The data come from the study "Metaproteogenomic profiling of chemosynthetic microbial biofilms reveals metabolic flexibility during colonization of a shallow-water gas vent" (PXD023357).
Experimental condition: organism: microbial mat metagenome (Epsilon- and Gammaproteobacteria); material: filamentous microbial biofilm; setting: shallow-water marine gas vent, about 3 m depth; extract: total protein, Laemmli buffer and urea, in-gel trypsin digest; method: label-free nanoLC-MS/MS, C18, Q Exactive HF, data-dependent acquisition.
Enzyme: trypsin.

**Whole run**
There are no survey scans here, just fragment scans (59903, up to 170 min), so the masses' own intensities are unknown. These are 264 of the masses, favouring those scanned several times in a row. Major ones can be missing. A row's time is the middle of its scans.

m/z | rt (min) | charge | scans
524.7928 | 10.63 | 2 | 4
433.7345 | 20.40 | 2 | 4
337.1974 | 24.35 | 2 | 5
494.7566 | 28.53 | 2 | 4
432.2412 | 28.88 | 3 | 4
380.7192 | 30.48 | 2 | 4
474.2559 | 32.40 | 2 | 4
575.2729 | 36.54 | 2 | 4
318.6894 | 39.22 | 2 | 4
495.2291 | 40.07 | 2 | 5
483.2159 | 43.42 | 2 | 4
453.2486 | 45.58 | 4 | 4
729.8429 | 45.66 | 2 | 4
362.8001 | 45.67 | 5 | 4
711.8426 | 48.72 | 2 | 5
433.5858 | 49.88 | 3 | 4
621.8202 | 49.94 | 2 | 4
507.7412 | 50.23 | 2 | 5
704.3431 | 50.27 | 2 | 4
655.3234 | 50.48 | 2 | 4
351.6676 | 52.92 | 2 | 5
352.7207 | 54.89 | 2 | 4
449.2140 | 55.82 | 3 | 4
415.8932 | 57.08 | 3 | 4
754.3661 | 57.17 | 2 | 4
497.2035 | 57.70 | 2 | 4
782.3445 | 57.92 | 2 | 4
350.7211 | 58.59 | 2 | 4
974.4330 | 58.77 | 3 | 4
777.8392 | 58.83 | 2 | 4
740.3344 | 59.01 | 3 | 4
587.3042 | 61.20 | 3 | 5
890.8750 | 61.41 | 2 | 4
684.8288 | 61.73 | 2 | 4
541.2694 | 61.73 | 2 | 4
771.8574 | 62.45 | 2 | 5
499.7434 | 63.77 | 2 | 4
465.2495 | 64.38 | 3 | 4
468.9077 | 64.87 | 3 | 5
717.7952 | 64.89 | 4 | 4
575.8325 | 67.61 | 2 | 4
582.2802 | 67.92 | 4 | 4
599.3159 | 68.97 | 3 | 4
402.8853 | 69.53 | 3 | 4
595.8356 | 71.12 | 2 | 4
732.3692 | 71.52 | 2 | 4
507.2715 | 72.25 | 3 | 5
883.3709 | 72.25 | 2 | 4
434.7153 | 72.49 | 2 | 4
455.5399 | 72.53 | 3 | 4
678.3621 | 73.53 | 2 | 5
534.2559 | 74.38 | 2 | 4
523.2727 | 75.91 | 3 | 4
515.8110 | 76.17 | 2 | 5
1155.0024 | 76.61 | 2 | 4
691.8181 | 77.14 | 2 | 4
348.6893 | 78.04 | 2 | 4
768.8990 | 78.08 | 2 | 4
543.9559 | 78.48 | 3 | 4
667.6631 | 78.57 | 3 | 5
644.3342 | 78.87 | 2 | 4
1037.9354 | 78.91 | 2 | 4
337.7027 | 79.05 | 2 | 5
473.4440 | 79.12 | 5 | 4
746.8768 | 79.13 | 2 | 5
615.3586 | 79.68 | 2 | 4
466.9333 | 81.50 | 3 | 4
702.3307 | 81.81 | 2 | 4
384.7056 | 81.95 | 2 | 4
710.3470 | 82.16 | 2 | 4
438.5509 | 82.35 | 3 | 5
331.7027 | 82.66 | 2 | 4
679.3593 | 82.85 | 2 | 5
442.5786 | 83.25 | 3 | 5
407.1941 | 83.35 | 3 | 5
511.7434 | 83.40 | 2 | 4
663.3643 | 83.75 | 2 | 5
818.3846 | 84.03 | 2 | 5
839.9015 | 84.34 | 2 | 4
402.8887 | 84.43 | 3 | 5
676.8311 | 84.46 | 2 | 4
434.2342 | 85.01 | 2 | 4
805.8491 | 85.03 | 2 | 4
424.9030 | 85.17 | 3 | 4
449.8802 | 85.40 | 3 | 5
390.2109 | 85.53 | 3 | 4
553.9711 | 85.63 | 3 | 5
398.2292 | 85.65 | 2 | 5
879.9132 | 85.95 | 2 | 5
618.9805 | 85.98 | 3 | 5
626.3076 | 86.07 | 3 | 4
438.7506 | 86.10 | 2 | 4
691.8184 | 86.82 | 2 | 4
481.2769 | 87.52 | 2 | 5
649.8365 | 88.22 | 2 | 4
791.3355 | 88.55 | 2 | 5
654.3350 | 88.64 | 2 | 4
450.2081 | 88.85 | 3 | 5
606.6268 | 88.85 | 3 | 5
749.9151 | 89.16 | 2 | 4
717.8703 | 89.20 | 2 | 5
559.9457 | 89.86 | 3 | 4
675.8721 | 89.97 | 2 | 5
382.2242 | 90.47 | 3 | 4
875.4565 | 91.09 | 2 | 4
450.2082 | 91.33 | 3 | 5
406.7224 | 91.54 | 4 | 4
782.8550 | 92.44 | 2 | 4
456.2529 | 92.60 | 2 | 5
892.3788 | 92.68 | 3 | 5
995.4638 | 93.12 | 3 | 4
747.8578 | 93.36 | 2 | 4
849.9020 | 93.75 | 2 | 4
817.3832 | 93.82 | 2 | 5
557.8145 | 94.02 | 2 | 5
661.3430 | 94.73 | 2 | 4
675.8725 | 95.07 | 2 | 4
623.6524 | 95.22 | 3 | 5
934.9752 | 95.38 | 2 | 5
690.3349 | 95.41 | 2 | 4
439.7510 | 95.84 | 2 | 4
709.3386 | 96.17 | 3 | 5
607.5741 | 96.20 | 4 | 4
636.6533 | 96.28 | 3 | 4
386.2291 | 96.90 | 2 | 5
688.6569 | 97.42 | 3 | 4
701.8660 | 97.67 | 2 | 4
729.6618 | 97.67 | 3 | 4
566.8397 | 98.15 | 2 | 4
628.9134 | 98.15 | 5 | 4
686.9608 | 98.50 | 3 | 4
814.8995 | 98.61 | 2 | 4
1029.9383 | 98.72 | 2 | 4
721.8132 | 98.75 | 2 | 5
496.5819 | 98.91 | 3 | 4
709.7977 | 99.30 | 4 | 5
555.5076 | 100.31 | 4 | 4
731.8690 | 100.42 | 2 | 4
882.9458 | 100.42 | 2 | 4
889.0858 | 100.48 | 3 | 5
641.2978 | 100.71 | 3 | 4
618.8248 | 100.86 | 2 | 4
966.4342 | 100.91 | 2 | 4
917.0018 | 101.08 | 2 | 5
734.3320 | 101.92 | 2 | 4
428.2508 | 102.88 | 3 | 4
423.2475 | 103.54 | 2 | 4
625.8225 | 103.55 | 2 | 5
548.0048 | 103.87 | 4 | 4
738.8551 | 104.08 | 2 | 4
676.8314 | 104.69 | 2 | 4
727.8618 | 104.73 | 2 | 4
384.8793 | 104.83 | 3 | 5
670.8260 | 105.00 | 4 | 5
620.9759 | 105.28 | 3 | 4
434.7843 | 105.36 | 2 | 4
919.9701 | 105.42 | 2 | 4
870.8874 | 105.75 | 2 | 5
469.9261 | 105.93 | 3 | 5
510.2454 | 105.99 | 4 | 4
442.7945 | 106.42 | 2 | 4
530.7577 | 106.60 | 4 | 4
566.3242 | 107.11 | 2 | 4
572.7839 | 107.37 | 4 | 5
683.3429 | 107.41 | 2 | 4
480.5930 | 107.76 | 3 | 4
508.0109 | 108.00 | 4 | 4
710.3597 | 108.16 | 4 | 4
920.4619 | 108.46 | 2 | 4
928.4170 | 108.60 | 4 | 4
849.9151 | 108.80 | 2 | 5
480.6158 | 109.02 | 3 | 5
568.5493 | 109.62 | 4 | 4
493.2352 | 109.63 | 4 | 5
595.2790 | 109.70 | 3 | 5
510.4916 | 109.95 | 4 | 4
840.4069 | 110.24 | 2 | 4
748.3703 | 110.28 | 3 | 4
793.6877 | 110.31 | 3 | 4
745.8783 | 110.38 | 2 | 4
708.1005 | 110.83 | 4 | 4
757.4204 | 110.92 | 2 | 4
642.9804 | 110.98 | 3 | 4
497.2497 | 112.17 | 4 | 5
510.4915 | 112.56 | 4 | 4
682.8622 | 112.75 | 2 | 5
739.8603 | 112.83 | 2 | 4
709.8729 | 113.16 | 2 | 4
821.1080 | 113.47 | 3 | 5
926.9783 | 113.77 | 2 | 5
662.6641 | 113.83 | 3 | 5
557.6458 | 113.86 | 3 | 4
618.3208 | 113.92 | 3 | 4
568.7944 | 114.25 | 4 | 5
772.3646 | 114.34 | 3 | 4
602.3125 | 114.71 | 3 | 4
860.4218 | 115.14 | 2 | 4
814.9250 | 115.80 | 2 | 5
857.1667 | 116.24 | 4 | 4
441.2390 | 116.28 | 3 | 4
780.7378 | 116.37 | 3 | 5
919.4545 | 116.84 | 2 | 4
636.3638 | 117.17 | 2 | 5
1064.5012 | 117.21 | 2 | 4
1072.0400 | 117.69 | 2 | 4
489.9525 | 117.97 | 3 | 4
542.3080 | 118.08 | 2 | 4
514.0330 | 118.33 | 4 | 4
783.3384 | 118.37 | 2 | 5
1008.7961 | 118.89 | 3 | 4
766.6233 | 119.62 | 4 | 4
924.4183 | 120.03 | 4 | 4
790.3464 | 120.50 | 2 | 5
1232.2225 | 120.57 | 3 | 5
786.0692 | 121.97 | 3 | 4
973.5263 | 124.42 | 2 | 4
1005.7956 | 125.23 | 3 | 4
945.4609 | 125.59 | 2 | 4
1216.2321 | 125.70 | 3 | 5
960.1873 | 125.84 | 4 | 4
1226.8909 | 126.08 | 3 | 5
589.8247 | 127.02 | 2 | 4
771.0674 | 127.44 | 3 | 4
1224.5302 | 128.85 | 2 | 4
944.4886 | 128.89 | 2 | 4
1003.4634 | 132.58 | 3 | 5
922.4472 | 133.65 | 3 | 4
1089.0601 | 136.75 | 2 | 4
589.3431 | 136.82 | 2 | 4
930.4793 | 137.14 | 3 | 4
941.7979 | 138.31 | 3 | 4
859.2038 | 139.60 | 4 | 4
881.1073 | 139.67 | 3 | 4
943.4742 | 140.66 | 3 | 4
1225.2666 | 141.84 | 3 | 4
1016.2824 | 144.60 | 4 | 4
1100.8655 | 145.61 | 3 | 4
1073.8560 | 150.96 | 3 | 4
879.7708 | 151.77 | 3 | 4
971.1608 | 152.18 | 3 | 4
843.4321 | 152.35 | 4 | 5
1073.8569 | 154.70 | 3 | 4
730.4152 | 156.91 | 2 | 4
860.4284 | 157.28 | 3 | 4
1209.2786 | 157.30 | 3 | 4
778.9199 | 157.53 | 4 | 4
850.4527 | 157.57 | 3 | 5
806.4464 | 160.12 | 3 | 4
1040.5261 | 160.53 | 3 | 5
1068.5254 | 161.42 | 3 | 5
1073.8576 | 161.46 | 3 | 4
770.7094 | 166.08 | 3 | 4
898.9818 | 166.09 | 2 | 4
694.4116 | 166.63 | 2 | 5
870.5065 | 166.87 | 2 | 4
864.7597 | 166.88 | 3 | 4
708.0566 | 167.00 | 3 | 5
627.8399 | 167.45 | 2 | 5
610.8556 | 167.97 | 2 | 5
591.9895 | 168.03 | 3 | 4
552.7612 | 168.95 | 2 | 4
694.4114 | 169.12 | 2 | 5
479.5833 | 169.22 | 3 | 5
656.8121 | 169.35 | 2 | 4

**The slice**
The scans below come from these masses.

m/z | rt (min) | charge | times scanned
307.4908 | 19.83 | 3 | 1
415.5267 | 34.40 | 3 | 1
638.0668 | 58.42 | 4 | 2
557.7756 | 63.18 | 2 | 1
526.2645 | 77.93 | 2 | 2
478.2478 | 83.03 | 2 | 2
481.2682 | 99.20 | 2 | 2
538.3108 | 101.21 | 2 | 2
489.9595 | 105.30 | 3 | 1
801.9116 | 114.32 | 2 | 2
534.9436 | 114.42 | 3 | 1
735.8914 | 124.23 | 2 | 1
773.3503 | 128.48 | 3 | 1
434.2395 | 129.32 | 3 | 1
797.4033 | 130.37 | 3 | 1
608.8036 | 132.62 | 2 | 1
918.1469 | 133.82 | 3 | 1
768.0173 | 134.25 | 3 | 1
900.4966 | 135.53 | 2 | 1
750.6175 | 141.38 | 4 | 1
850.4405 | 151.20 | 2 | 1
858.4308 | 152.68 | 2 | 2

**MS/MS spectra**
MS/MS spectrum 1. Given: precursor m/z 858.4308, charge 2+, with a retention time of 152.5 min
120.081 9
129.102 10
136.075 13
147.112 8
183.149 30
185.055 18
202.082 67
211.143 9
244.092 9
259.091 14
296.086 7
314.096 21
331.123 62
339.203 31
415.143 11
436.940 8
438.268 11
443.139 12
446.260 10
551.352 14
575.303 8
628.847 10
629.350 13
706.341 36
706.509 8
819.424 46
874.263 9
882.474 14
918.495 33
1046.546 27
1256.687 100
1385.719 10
Match: SNEEPLQVIMDAIEK, 99%
Matched peaks:
* 1256.687 = y(11)
* 202.082 = b(2)
* 331.123 = b(3)
* 819.424 = y(7)
* 706.341 = y(6)
* 918.495 = y(8)
* 339.203 = int(PLQ)
* 183.149 = int(PL-CO)
* 1046.546 = y(9)
* 314.096 = b(3)-NH3
* 185.055 = b(2)-NH3
* 259.091 = int(EE)
* 551.352 = int(PLQVI)
* 629.350 = y(11) 2+ 13C
* 443.139 = b(4)-NH3
* 438.268 = int(PLQV)
* 1385.719 = y(12)
* 628.847 = y(11) 2+
* 129.102 = y(1)-H2O
* 211.143 = int(PL)
* 244.092 = int(NE)
* 575.303 = y(5)
* 147.112 = y(1)

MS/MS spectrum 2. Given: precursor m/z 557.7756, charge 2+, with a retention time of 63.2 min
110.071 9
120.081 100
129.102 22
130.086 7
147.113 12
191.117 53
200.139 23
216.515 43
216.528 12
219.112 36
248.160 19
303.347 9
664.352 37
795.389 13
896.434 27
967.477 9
Match: FATMSSEITK, 99%
Matched peaks:
* 120.081 = immonium F
* 191.117 = a(2)
* 664.352 = y(6)
* 219.112 = b(2)
* 896.434 = y(8)
* 129.102 = y(1)-H2O
* 248.160 = y(2)
* 795.389 = y(7)
* 147.113 = y(1)
* 967.477 = y(9)
* 130.086 = y(1)-NH3

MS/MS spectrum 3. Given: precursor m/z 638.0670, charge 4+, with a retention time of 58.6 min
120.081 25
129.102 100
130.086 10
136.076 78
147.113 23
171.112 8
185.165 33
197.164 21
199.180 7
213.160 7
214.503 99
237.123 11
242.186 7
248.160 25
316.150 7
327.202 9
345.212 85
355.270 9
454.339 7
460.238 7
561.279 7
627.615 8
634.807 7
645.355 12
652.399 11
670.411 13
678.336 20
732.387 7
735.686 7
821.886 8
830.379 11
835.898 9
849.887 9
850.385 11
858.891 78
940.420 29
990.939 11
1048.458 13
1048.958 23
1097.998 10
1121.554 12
Match: KIIVDTYGGSC(+57.02)PHGGGAFSGKDPTK, 99%
Matched peaks:
* 129.102 = y(1)-H2O
* 345.212 = y(3)
* 136.076 = immonium Y
* 858.891 = y(18) 2+
* 185.165 = int(IV-CO)
* 940.420 = y(19) 2+
* 248.160 = y(2)
* 120.081 = immonium F
* 1048.958 = y(21) 2+ 13C
* 147.113 = y(1)
* 678.336 = y(14) 2+
* 1048.458 = y(21) 2+
* 670.411 = b(6)
* 645.355 = y(6)
* 1121.554 = y(12)
* 990.939 = y(20) 2+
* 850.385 = y(18)-NH3 2+
* 830.379 = y(17) 2+
* 652.399 = b(6)-H2O
* 130.086 = y(1)-NH3
* 1097.998 = y(22) 2+
* 327.202 = y(3)-H2O
* 849.887 = y(18)-H2O 2+
* 835.898 = b(17) 2+
* 355.270 = b(3)
* 460.238 = y(4)
* 454.339 = b(4)
* 316.150 = int(VDT)
* 732.387 = y(7)
* 213.160 = int(IV)
* 242.186 = b(2)
* 735.686 = b(22) 3+
* 561.279 = y(12) 2+

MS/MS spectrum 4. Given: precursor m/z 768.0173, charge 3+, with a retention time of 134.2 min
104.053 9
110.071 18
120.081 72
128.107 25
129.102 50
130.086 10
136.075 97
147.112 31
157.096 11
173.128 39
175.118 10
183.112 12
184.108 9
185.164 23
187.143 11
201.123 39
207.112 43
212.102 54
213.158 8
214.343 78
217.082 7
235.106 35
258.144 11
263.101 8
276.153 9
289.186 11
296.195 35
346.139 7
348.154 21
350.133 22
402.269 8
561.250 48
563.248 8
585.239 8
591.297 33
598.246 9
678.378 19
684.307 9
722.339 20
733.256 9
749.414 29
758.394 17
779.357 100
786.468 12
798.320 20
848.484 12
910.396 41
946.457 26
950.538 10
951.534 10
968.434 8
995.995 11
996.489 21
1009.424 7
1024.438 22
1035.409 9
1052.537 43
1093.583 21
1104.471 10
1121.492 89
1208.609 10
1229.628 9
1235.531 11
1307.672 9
Match: YADTFT(+27.99)ALGVNPNMGMSDLEK, 75%; alternatively YADT(+27.99)FTALGVNPNMGMSDLEK, 15%
Matched peaks for the leading candidate:
* 779.357 = y(7)
* 136.075 = immonium Y
* 1121.492 = y(10)
* 120.081 = immonium F
* 212.102 = int(NP)
* 129.102 = y(1)-H2O
* 561.250 = y(10) 2+
* 207.112 = a(2)
* 910.396 = y(8)
* 235.106 = b(2)
* 591.297 = y(5)
* 147.112 = y(1)
* 1024.438 = y(9)
* 350.133 = b(3)
* 348.154 = int(FT(+27.99)A)
* 798.320 = b(7)
* 722.339 = y(6)
* 258.144 = y(2)-H2O
* 1235.531 = y(11)
* 157.096 = int(GV)
* 1104.471 = y(10)-NH3
* 130.086 = y(1)-NH3
* 276.153 = y(2)
* 104.053 = immonium M
* 598.246 = b(5)
* 184.108 = int(NP-CO)
* 968.434 = b(9)
* 217.082 = int(DT)

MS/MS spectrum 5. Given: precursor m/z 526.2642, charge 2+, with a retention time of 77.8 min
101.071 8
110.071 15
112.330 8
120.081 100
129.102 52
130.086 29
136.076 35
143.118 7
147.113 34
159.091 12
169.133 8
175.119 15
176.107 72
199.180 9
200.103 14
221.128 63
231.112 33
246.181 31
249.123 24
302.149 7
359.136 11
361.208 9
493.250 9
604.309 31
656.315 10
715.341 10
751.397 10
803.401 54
Match: FTAQGWDVK, 99%
Matched peaks:
* 120.081 = immonium F
* 221.128 = a(2)
* 803.401 = y(7)
* 129.102 = y(1)-H2O
* 147.113 = y(1)
* 231.112 = b(2)-H2O
* 604.309 = y(5)
* 246.181 = y(2)
* 130.086 = y(1)-NH3
* 249.123 = b(2)
* 200.103 = int(AQ)
* 159.091 = immonium W
* 359.136 = int(GWD)
* 715.341 = y(6)-NH3
* 361.208 = y(3)
* 101.071 = immonium Q
* 302.149 = b(3)-H2O

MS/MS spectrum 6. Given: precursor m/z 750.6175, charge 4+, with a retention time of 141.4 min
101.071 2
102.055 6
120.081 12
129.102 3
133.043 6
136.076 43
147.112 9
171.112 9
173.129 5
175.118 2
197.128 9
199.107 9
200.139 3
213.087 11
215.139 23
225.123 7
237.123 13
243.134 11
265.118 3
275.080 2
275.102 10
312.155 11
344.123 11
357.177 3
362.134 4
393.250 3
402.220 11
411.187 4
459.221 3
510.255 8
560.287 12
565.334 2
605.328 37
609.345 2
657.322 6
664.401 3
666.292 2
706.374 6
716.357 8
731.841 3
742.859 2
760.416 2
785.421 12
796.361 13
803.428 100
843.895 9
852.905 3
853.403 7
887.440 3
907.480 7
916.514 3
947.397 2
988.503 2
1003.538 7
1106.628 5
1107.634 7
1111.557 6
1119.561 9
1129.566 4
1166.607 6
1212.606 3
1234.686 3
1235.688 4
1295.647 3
Match: ELGPTFIHAYTSC(+57.02)NIEYSIPTPDVFK, 90%
Matched peaks:
* 803.428 = y(7)
* 136.076 = immonium Y
* 605.328 = y(5)
* 215.139 = a(2)
* 796.361 = b(14) 2+
* 237.123 = int(YT-CO)
* 120.081 = immonium F
* 785.421 = y(7)-H2O
* 213.087 = int(PD)
* 243.134 = b(2)
* 312.155 = int(PDV)
* 402.220 = y(7) 2+
* 171.112 = int(LG)
* 197.128 = y(3) 2+
* 147.112 = y(1)
* 843.895 = b(15)-H2O 2+
* 199.107 = int(PT)
* 510.255 = int(PTPDV)
* 1003.538 = y(9)
* 225.123 = b(2)-H2O
* 1166.607 = y(10)
* 1111.557 = b(10)-H2O
* 133.043 = immonium C(cam)
* 102.055 = a(1)
* 706.374 = y(6)
* 657.322 = int(PTPDVF)
* 411.187 = int(PTPD)
* 1129.566 = b(10)
* 1212.606 = b(11)-H2O
* 916.514 = y(8)
* 393.250 = y(3)
* 852.905 = b(15) 2+
* 1295.647 = y(11)
* 357.177 = int(NIE)
* 129.102 = y(1)-H2O
* 265.118 = int(YT)
* 459.221 = int(PDVF)
* 275.080 = int(C(+57.02)N)

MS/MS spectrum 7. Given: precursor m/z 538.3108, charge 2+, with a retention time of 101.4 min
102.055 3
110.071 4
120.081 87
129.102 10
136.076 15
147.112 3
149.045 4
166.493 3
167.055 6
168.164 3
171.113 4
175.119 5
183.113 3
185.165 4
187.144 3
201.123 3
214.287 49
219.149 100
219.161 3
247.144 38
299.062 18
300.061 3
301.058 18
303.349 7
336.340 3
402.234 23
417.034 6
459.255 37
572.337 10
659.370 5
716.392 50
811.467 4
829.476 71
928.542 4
Match: FVLGSIGPGTK, 99%
Matched peaks:
* 219.149 = a(2)
* 120.081 = immonium F
* 829.476 = y(9)
* 716.392 = y(8)
* 247.144 = b(2)
* 459.255 = y(5)
* 402.234 = y(4)
* 572.337 = y(6)
* 129.102 = y(1)-H2O
* 659.370 = y(7)
* 928.542 = y(10)
* 811.467 = y(9)-H2O
* 171.113 = int(LG)
* 147.112 = y(1)
* 201.123 = int(SI)
* 183.113 = int(SI-H2O)

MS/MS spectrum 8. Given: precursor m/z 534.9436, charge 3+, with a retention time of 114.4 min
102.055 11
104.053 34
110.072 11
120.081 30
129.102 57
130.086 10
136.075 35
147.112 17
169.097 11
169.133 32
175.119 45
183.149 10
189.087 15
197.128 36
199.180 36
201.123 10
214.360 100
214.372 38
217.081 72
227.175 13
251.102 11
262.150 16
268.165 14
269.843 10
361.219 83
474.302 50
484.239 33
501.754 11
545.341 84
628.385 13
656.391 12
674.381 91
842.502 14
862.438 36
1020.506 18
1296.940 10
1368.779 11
Match: TDAPVVGTGMEAIVSR, 99%
Matched peaks:
* 674.381 = y(6)
* 545.341 = y(5)
* 361.219 = y(3)
* 217.081 = b(2)
* 474.302 = y(4)
* 175.119 = y(1)
* 862.438 = y(8)
* 197.128 = int(PV)
* 104.053 = immonium M
* 484.239 = b(5)
* 169.133 = int(PV-CO)
* 1020.506 = y(10)
* 262.150 = y(2)
* 189.087 = a(2)
* 268.165 = int(APV)
* 169.097 = int(AP)
* 102.055 = immonium E
* 501.754 = y(10)-H2O 2+

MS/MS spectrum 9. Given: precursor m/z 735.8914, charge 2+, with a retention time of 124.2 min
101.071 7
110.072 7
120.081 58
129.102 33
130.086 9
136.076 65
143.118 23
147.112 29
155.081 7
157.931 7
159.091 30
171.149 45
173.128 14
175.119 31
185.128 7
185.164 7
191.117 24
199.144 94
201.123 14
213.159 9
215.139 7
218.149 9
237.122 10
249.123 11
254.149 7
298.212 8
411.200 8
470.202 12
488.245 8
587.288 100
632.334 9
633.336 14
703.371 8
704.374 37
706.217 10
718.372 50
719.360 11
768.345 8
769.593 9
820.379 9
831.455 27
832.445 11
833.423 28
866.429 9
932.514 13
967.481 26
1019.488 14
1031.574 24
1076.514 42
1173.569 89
Match: VVVPGWEANLC(+57.02)VK, 99%
Matched peaks:
* 587.288 = y(10) 2+
* 199.144 = b(2)
* 1173.569 = y(10)
* 171.149 = a(2)
* 1076.514 = y(9)
* 704.374 = y(6)
* 129.102 = y(1)-H2O
* 159.091 = immonium W
* 147.112 = y(1)
* 833.423 = y(7)
* 633.336 = y(5)
* 1019.488 = y(8)
* 470.202 = int(PGWE)
* 130.086 = y(1)-NH3
* 298.212 = b(3)
* 155.081 = int(PG)
* 254.149 = int(VPG)

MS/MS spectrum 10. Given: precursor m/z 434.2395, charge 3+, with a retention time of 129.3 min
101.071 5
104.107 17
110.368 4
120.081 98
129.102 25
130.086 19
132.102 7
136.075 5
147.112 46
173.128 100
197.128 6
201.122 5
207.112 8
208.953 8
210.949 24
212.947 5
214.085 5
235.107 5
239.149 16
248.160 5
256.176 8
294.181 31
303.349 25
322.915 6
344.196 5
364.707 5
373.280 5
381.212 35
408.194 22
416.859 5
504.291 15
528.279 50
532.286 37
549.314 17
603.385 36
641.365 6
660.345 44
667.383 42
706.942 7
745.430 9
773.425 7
Match: VRFEQLFSFK, 99%
Matched peaks:
* 120.081 = b(2)-NH3 2+
* 528.279 = y(4)
* 147.112 = y(1)
* 660.345 = b(5)
* 532.286 = b(4)
* 381.212 = y(3)
* 294.181 = y(2)
* 129.102 = y(1)-H2O
* 130.086 = y(1)-NH3
* 239.149 = b(2)-NH3
* 504.291 = a(4)
* 745.430 = a(6)
* 256.176 = b(2)
* 207.112 = int(FS-CO)
* 773.425 = b(6)
* 641.365 = y(5)
* 235.107 = int(FS)
* 101.071 = immonium Q

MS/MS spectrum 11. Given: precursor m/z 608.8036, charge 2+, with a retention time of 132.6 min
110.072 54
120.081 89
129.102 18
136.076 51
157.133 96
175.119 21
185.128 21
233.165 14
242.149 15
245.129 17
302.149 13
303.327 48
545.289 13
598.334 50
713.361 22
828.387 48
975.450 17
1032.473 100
Match: ALGFDDYFIR, 99%
Matched peaks:
* 1032.473 = y(8)
* 157.133 = a(2)
* 120.081 = immonium F
* 136.076 = immonium Y
* 598.334 = y(4)
* 828.387 = y(6)
* 713.361 = y(5)
* 175.119 = y(1)
* 185.128 = b(2)
* 975.450 = y(7)
* 242.149 = b(3)

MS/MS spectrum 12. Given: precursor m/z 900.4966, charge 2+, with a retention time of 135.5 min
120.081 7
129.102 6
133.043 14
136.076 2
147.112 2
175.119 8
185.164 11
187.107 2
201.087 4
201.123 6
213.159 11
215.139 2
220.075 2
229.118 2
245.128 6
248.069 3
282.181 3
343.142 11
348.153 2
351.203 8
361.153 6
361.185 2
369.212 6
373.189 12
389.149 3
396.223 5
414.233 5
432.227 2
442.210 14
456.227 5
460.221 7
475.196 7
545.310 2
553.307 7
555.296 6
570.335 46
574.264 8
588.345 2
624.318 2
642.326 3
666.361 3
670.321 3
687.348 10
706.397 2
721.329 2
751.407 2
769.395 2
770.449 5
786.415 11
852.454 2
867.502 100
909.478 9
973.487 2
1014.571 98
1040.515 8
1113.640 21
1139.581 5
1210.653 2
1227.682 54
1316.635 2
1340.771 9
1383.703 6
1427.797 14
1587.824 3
Match: VIC(+57.02)SINVFPSIPQAVR, 99%
Matched peaks:
* 867.502 = y(8)
* 1014.571 = y(9)
* 1227.682 = y(11)
* 570.335 = y(5)
* 1113.640 = y(10)
* 442.210 = b(4)-H2O
* 1427.797 = y(13)
* 133.043 = immonium C(cam)
* 373.189 = b(3)
* 213.159 = b(2)
* 786.415 = b(7)
* 343.142 = int(IC(+57.02)S-H2O)
* 185.164 = a(2)
* 687.348 = b(6)
* 1340.771 = y(12)
* 175.119 = y(1)
* 553.307 = y(5)-NH3
* 460.221 = b(4)
* 475.196 = int(C(+57.02)SIN)
* 120.081 = immonium F
* 245.128 = int(FP)
* 201.123 = int(SI)
* 361.153 = int(IC(+57.02)S)
* 555.296 = b(5)-H2O
* 770.449 = y(7)
* 414.233 = int(SINV)
* 396.223 = int(PQAV)
* 248.069 = int(C(+57.02)S)
* 670.321 = b(6)-NH3
* 1587.824 = y(14)
* 769.395 = b(7)-NH3
* 432.227 = a(4)
* 220.075 = int(C(+57.02)S-CO)
* 361.185 = int(NVF)
* 1210.653 = y(11)-NH3

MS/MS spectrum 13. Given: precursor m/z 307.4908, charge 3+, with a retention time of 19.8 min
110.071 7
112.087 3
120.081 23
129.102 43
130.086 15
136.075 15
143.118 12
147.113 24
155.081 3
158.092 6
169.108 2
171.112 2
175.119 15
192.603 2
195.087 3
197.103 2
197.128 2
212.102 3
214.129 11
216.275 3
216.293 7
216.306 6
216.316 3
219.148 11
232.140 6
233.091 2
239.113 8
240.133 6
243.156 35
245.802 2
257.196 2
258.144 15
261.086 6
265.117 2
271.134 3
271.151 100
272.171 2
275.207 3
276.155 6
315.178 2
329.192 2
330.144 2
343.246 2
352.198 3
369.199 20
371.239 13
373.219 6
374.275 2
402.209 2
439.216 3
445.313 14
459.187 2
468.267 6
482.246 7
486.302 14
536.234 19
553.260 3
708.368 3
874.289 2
Match: RGGPNYEK, 99%
Matched peaks:
* 271.151 = b(3)
* 129.102 = y(1)-H2O
* 243.156 = a(3)
* 147.113 = y(1)
* 536.234 = y(4)-NH3
* 136.075 = immonium Y
* 130.086 = y(1)-NH3
* 258.144 = y(2)-H2O
* 214.129 = b(2)
* 482.246 = b(5)
* 276.155 = y(2)
* 155.081 = int(GP)
* 439.216 = y(3)
* 212.102 = int(PN)
* 112.087 = immonium R-NH3
* 553.260 = y(4)
* 197.103 = b(2)-NH3

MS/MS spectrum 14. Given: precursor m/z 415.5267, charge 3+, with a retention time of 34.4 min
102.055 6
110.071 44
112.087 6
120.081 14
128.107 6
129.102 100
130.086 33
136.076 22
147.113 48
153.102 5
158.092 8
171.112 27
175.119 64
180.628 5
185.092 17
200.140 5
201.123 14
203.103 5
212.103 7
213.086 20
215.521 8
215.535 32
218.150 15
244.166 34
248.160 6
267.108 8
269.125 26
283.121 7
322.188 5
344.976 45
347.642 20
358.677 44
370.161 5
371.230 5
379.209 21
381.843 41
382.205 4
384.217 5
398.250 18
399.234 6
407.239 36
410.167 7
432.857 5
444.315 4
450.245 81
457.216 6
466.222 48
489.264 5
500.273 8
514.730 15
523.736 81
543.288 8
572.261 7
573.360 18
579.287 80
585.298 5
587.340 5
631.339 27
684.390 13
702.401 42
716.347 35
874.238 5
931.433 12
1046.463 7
Match: TPN(+0.98)GGTHEAGFR, 99%
Matched peaks:
* 450.245 = y(4)
* 523.736 = y(10) 2+
* 579.287 = y(5)
* 175.119 = y(1)
* 466.222 = y(9) 2+
* 358.677 = y(6) 2+
* 110.071 = immonium H
* 381.843 = y(11) 3+
* 716.347 = y(6)
* 171.112 = a(2)
* 379.209 = y(3)
* 213.086 = int(PN(+0.98))
* 185.092 = int(PN(+0.98)-CO)
* 514.730 = y(10)-H2O 2+
* 120.081 = immonium F
* 931.433 = y(9)
* 158.092 = y(1)-NH3
* 267.108 = int(HE)
* 572.261 = y(11) 2+
* 1046.463 = y(10)
* 410.167 = b(5)-H2O
* 102.055 = immonium E
* 457.216 = y(9)-H2O 2+
* 112.087 = immonium R-NH3
* 322.188 = y(2)

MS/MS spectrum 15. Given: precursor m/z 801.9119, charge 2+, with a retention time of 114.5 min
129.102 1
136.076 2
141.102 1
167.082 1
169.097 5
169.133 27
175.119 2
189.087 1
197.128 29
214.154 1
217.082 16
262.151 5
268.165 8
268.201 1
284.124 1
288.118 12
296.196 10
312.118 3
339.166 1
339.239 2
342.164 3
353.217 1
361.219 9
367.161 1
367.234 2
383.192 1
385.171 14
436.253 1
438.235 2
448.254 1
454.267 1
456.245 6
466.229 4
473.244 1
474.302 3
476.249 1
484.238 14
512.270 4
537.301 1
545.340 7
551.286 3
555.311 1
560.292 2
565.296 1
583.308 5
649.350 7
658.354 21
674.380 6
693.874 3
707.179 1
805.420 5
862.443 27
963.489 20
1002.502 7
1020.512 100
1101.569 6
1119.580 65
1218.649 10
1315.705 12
The same neutral mass as scan 8, in a different charge state and at about the same time. Recurring here: scan 8's y(1), y(2), y(3), y(4), y(5), y(6), y(8) and y(10).
Match: TDAPVVGTGMEAIVSR, 99%
Matched peaks:
* 1020.512 = y(10)
* 1119.580 = y(11)
* 197.128 = int(PV)
* 862.443 = y(8)
* 169.133 = int(PV-CO)
* 658.354 = y(13) 2+
* 963.489 = y(9)
* 217.082 = b(2)
* 484.238 = b(5)
* 385.171 = b(4)
* 1315.705 = y(13)
* 288.118 = b(3)
* 296.196 = int(PVV)
* 1218.649 = y(12)
* 361.219 = y(3)
* 268.165 = int(APV)
* 1002.502 = y(10)-H2O
* 545.340 = y(5)
* 649.350 = y(13)-H2O 2+
* 1101.569 = y(11)-H2O
* 674.380 = y(6)
* 456.245 = a(5)
* 583.308 = b(6)
* 262.151 = y(2)
* 805.420 = y(7)
* 169.097 = int(AP)
* 466.229 = b(5)-H2O
* 693.874 = y(14) 2+
* 474.302 = y(4)
* 551.286 = y(11)-H2O 2+
* 367.234 = int(APVV)
* 175.119 = y(1)
* 560.292 = y(11) 2+
* 383.192 = int(DAPV)
* 367.161 = b(4)-H2O
* 189.087 = a(2)
* 284.124 = int(DAP)
* 141.102 = int(AP-CO)
* 353.217 = int(PVVG)
* 565.296 = b(6)-H2O
* 454.267 = int(PVVGT)
* 473.244 = y(9)-H2O 2+
* 555.311 = a(6)

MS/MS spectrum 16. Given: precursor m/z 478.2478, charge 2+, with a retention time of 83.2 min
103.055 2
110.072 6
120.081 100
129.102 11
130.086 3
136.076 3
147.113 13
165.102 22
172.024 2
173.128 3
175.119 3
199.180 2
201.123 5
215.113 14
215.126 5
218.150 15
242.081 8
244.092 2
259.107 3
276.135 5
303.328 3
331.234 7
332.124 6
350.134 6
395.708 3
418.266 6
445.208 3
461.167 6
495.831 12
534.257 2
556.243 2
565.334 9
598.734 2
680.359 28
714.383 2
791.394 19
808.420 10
Match: FQDFSLAK, 99%
Matched peaks:
* 120.081 = immonium F
* 680.359 = y(6)
* 791.394 = y(7)-NH3
* 218.150 = y(2)
* 147.113 = y(1)
* 129.102 = y(1)-H2O
* 808.420 = y(7)
* 565.334 = y(5)
* 331.234 = y(3)
* 332.124 = int(DFS-H2O)
* 350.134 = int(DFS)
* 418.266 = y(4)
* 276.135 = b(2)
* 201.123 = y(2)-NH3
* 259.107 = b(2)-NH3
* 395.708 = y(7)-H2O 2+
* 130.086 = y(1)-NH3
* 244.092 = int(QD)

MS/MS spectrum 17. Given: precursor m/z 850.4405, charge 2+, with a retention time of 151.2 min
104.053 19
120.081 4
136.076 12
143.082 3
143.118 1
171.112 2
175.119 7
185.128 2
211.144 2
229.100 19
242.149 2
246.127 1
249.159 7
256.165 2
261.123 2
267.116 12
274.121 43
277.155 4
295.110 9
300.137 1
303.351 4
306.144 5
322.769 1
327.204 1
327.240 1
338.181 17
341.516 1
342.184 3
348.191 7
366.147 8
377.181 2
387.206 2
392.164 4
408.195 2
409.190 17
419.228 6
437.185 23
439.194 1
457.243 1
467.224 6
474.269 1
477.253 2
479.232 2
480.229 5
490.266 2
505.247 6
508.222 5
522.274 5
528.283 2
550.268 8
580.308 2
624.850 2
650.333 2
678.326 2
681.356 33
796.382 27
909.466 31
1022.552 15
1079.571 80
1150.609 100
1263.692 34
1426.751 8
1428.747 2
Match: AAMYIAGLIDTLEYR, 99%
Matched peaks:
* 1150.609 = y(10)
* 1079.571 = y(9)
* 274.121 = b(3)
* 1263.692 = y(11)
* 681.356 = y(5)
* 909.466 = y(7)
* 796.382 = y(6)
* 437.185 = b(4)
* 104.053 = immonium M
* 409.190 = a(4)
* 338.181 = y(2)
* 1022.552 = y(8)
* 136.076 = immonium Y
* 267.116 = int(MY-CO)
* 295.110 = int(MY)
* 366.147 = int(AMY)
* 1426.751 = y(12)
* 550.268 = b(5)
* 249.159 = int(YI-CO)
* 348.191 = int(YIA)
* 175.119 = y(1)
* 467.224 = y(3)
* 522.274 = a(5)
* 277.155 = int(YI)
* 143.082 = b(2)
* 242.149 = int(IAG)
* 580.308 = y(4)
* 479.232 = int(AMYI)
* 408.195 = int(MYI)
* 185.128 = int(IA)
* 678.326 = b(7)
* 171.112 = int(GL)
* 650.333 = a(7)
* 246.127 = a(3)
* 143.118 = int(GL-CO)

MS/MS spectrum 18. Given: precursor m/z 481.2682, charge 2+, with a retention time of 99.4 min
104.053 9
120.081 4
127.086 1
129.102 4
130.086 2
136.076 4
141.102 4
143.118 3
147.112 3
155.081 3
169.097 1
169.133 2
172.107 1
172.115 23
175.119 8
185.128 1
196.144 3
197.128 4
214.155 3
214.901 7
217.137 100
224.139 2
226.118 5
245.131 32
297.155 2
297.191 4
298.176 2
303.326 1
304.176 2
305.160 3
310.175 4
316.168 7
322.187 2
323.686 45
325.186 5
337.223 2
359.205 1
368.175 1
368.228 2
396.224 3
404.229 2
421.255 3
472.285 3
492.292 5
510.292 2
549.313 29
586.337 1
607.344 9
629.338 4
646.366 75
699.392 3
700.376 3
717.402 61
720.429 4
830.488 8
Match: MIAPGAVFR, 99%
Matched peaks:
* 217.137 = a(2)
* 646.366 = y(6)
* 717.402 = y(7)
* 323.686 = y(6) 2+
* 245.131 = b(2)
* 549.313 = y(5)
* 104.053 = immonium M
* 175.119 = y(1)
* 830.488 = y(8)
* 316.168 = b(3)
* 325.186 = int(PGAV)
* 492.292 = y(4)
* 226.118 = int(APG)
* 141.102 = int(AP-CO)
* 120.081 = immonium F
* 629.338 = y(6)-NH3
* 700.376 = y(7)-NH3
* 421.255 = y(3)
* 305.160 = y(2)-NH3
* 155.081 = int(PG)
* 322.187 = y(2)
* 297.155 = int(APGA)
* 304.176 = y(2)-H2O
* 404.229 = y(3)-NH3
* 127.086 = int(PG-CO)
* 185.128 = int(IA)
* 169.097 = int(AP)
* 359.205 = y(7) 2+

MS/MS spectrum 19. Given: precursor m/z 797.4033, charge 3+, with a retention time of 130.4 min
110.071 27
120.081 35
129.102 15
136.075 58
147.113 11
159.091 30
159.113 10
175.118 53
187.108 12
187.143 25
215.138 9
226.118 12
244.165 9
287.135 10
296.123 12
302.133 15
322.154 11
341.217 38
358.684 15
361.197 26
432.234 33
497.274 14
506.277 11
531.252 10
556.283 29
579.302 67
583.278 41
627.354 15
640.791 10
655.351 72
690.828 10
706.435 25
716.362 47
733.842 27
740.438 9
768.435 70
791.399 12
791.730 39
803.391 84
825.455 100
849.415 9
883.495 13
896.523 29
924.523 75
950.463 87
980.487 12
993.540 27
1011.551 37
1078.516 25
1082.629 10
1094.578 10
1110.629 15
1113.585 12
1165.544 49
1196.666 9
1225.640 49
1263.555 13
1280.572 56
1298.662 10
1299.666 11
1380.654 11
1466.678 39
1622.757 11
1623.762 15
Match: ERGVNVIGVSVDSQFSHFAWR, 99%
Matched peaks:
* 825.455 = b(8)
* 950.463 = y(7)
* 803.391 = y(6)
* 924.523 = b(9)
* 655.351 = b(6)
* 768.435 = b(7)
* 579.302 = y(4)
* 1280.572 = y(10)
* 175.118 = y(1)
* 1165.544 = y(9)
* 1225.640 = b(12)
* 716.362 = y(5)
* 583.278 = y(9) 2+
* 1466.678 = y(12)
* 791.730 = prec-NH3 3+
* 1011.551 = b(10)
* 120.081 = immonium F
* 432.234 = y(3)
* 159.091 = immonium W
* 556.283 = b(5)
* 896.523 = a(9)
* 110.071 = immonium H
* 733.842 = y(12) 2+
* 993.540 = b(10)-H2O
* 361.197 = y(2)
* 1078.516 = y(8)
* 1623.762 = y(14) 13C
* 627.354 = a(6)
* 302.133 = int(SVD)
* 358.684 = y(5) 2+
* 1110.629 = b(11)
* 497.274 = b(10)-H2O 2+
* 1263.555 = y(10)-NH3
* 791.399 = prec-H2O 3+
* 187.108 = int(VS)
* 506.277 = b(10) 2+
* 1622.757 = y(14)
* 159.113 = int(VS-CO)
* 1082.629 = a(11)
* 640.791 = y(10) 2+
* 531.252 = y(8)-NH3 2+
* 740.438 = a(7)

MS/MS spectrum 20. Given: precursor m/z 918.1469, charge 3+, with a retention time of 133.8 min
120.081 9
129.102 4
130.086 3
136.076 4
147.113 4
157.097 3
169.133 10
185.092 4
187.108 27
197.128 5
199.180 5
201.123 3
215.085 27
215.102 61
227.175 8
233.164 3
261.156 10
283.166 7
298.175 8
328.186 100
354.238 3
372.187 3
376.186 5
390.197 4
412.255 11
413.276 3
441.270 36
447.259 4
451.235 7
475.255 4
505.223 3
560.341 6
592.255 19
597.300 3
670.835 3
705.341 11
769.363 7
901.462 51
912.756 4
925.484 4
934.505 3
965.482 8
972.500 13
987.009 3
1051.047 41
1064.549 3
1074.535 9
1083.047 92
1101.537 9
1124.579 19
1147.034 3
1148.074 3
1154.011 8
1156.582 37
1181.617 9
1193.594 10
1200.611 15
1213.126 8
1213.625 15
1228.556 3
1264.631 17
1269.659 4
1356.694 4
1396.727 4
Match: DVLLFPAM(+15.99)RPEAPVVEAPVISDENK, 99%
Matched peaks:
* 328.186 = b(3)
* 1083.047 = y(20) 2+
* 215.102 = b(2)
* 901.462 = y(8)
* 1051.047 = y(20)-CH4SO 2+
* 1156.582 = y(21) 2+
* 441.270 = b(4)
* 187.108 = a(2)
* 592.255 = y(5)
* 1124.579 = y(21)-CH4SO 2+
* 1213.625 = y(22) 2+ 13C
* 1200.611 = y(11)
* 972.500 = y(9)
* 705.341 = y(6)
* 261.156 = y(2)
* 169.133 = int(PV-CO)
* 1101.537 = y(10)
* 1074.535 = y(20)-NH3 2+
* 120.081 = immonium F
* 227.175 = int(LL)
* 1213.126 = y(22) 2+
* 451.235 = y(8) 2+
* 197.128 = int(PV)
* 199.180 = int(LL-CO)
* 925.484 = y(17) 2+
* 1396.727 = y(13)
* 129.102 = y(1)-H2O
* 147.113 = y(1)
* 390.197 = y(3)
* 1356.694 = b(12)
* 1269.659 = y(23) 2+
* 505.223 = y(4)
* 1148.074 = y(21)-NH3 2+
* 372.187 = y(3)-H2O
* 413.276 = a(4)
* 201.123 = int(IS)
* 130.086 = y(1)-NH3

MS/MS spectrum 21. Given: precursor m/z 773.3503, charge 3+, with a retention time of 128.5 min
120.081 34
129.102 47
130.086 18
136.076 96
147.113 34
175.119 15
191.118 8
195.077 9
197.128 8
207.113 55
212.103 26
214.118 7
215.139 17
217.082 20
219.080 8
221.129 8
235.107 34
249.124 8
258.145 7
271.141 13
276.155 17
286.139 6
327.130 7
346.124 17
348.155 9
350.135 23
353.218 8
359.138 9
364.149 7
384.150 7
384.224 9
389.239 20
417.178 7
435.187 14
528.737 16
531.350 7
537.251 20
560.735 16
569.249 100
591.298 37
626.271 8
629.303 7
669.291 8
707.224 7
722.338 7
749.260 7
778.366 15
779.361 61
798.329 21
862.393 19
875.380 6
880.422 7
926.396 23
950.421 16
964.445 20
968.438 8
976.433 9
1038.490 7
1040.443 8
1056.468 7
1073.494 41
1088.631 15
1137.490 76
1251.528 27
Match: YADTFT(+27.99)ALGVNPNM(+15.99)GMSDLEK, 45%; alternatively YADT(+27.99)FTALGVNPNM(+15.99)GMSDLEK, 45%
Matched peaks for the leading candidate:
* 569.249 = y(10) 2+
* 136.076 = immonium Y
* 1137.490 = y(10)
* 779.361 = y(7)
* 207.113 = a(2)
* 129.102 = y(1)-H2O
* 1073.494 = y(10)-CH4SO
* 591.298 = y(5)
* 147.113 = y(1)
* 120.081 = immonium F
* 235.107 = b(2)
* 1251.528 = y(11)
* 212.103 = int(NP)
* 926.396 = y(8)
* 350.135 = b(3)
* 798.329 = b(7)
* 537.251 = y(10)-CH4SO 2+
* 389.239 = y(3)
* 217.082 = int(DT)
* 862.393 = y(8)-CH4SO
* 130.086 = y(1)-NH3
* 276.155 = y(2)
* 560.735 = y(10)-NH3 2+
* 950.421 = b(9)-H2O
* 435.187 = int(ADTF)
* 271.141 = int(GVN)
* 384.224 = int(LGVN)
* 359.138 = int(PNM(+15.99))
* 348.155 = int(FT(+27.99)A)
* 976.433 = y(18)-NH3 2+
* 626.271 = y(11) 2+
* 221.129 = int(TF-CO)
* 968.438 = b(9)
* 1040.443 = y(9)
* 249.124 = int(TF)
* 219.080 = int(MS)
* 722.338 = y(6)
* 258.145 = y(2)-H2O
* 364.149 = int(DTF)
* 214.118 = int(VN)

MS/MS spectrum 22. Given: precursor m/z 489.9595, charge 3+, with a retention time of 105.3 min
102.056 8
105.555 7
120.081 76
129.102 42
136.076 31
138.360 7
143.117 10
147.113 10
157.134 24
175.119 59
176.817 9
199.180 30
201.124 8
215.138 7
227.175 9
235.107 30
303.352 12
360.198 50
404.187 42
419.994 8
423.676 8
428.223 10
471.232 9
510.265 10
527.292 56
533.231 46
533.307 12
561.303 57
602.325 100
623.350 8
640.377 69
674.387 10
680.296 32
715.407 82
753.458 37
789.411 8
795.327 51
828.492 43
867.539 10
Match: NKGQVLILLEGQR, 99%
Matched peaks:
* 602.325 = y(5)
* 715.407 = y(6)
* 640.377 = b(6)
* 175.119 = y(1)
* 527.292 = b(5)
* 360.198 = y(3)
* 828.492 = y(7)
* 753.458 = b(7)
* 199.180 = int(LI-CO)
* 510.265 = b(5)-NH3
* 428.223 = b(4)
* 227.175 = int(LI)
* 471.232 = y(4)-H2O
* 623.350 = b(6)-NH3
* 102.056 = immonium E

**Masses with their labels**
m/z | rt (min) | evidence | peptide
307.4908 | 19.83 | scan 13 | RGGPNYEK
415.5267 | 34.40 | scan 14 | TPN(+0.98)GGTHEAGFR
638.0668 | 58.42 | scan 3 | KIIVDTYGGSC(+57.02)PHGGGAFSGKDPTK
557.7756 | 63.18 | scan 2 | FATMSSEITK
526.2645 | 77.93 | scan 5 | FTAQGWDVK
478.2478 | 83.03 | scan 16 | FQDFSLAK
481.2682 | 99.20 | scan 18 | MIAPGAVFR
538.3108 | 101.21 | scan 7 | FVLGSIGPGTK
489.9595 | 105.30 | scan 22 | NKGQVLILLEGQR
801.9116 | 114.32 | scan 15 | TDAPVVGTGMEAIVSR
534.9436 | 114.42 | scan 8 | TDAPVVGTGMEAIVSR
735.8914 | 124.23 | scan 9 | VVVPGWEANLC(+57.02)VK
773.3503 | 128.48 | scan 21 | YADTFT(+27.99)ALGVNPNM(+15.99)GMSDLEK (site uncertain)
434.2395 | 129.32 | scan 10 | VRFEQLFSFK
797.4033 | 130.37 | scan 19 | ERGVNVIGVSVDSQFSHFAWR
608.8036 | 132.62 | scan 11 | ALGFDDYFIR
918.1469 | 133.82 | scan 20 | DVLLFPAM(+15.99)RPEAPVVEAPVISDENK
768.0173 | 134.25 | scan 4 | YADTFT(+27.99)ALGVNPNMGMSDLEK (site uncertain)
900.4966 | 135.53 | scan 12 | VIC(+57.02)SINVFPSIPQAVR
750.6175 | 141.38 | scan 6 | ELGPTFIHAYTSC(+57.02)NIEYSIPTPDVFK
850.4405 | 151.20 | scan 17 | AAMYIAGLIDTLEYR
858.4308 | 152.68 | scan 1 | SNEEPLQVIMDAIEK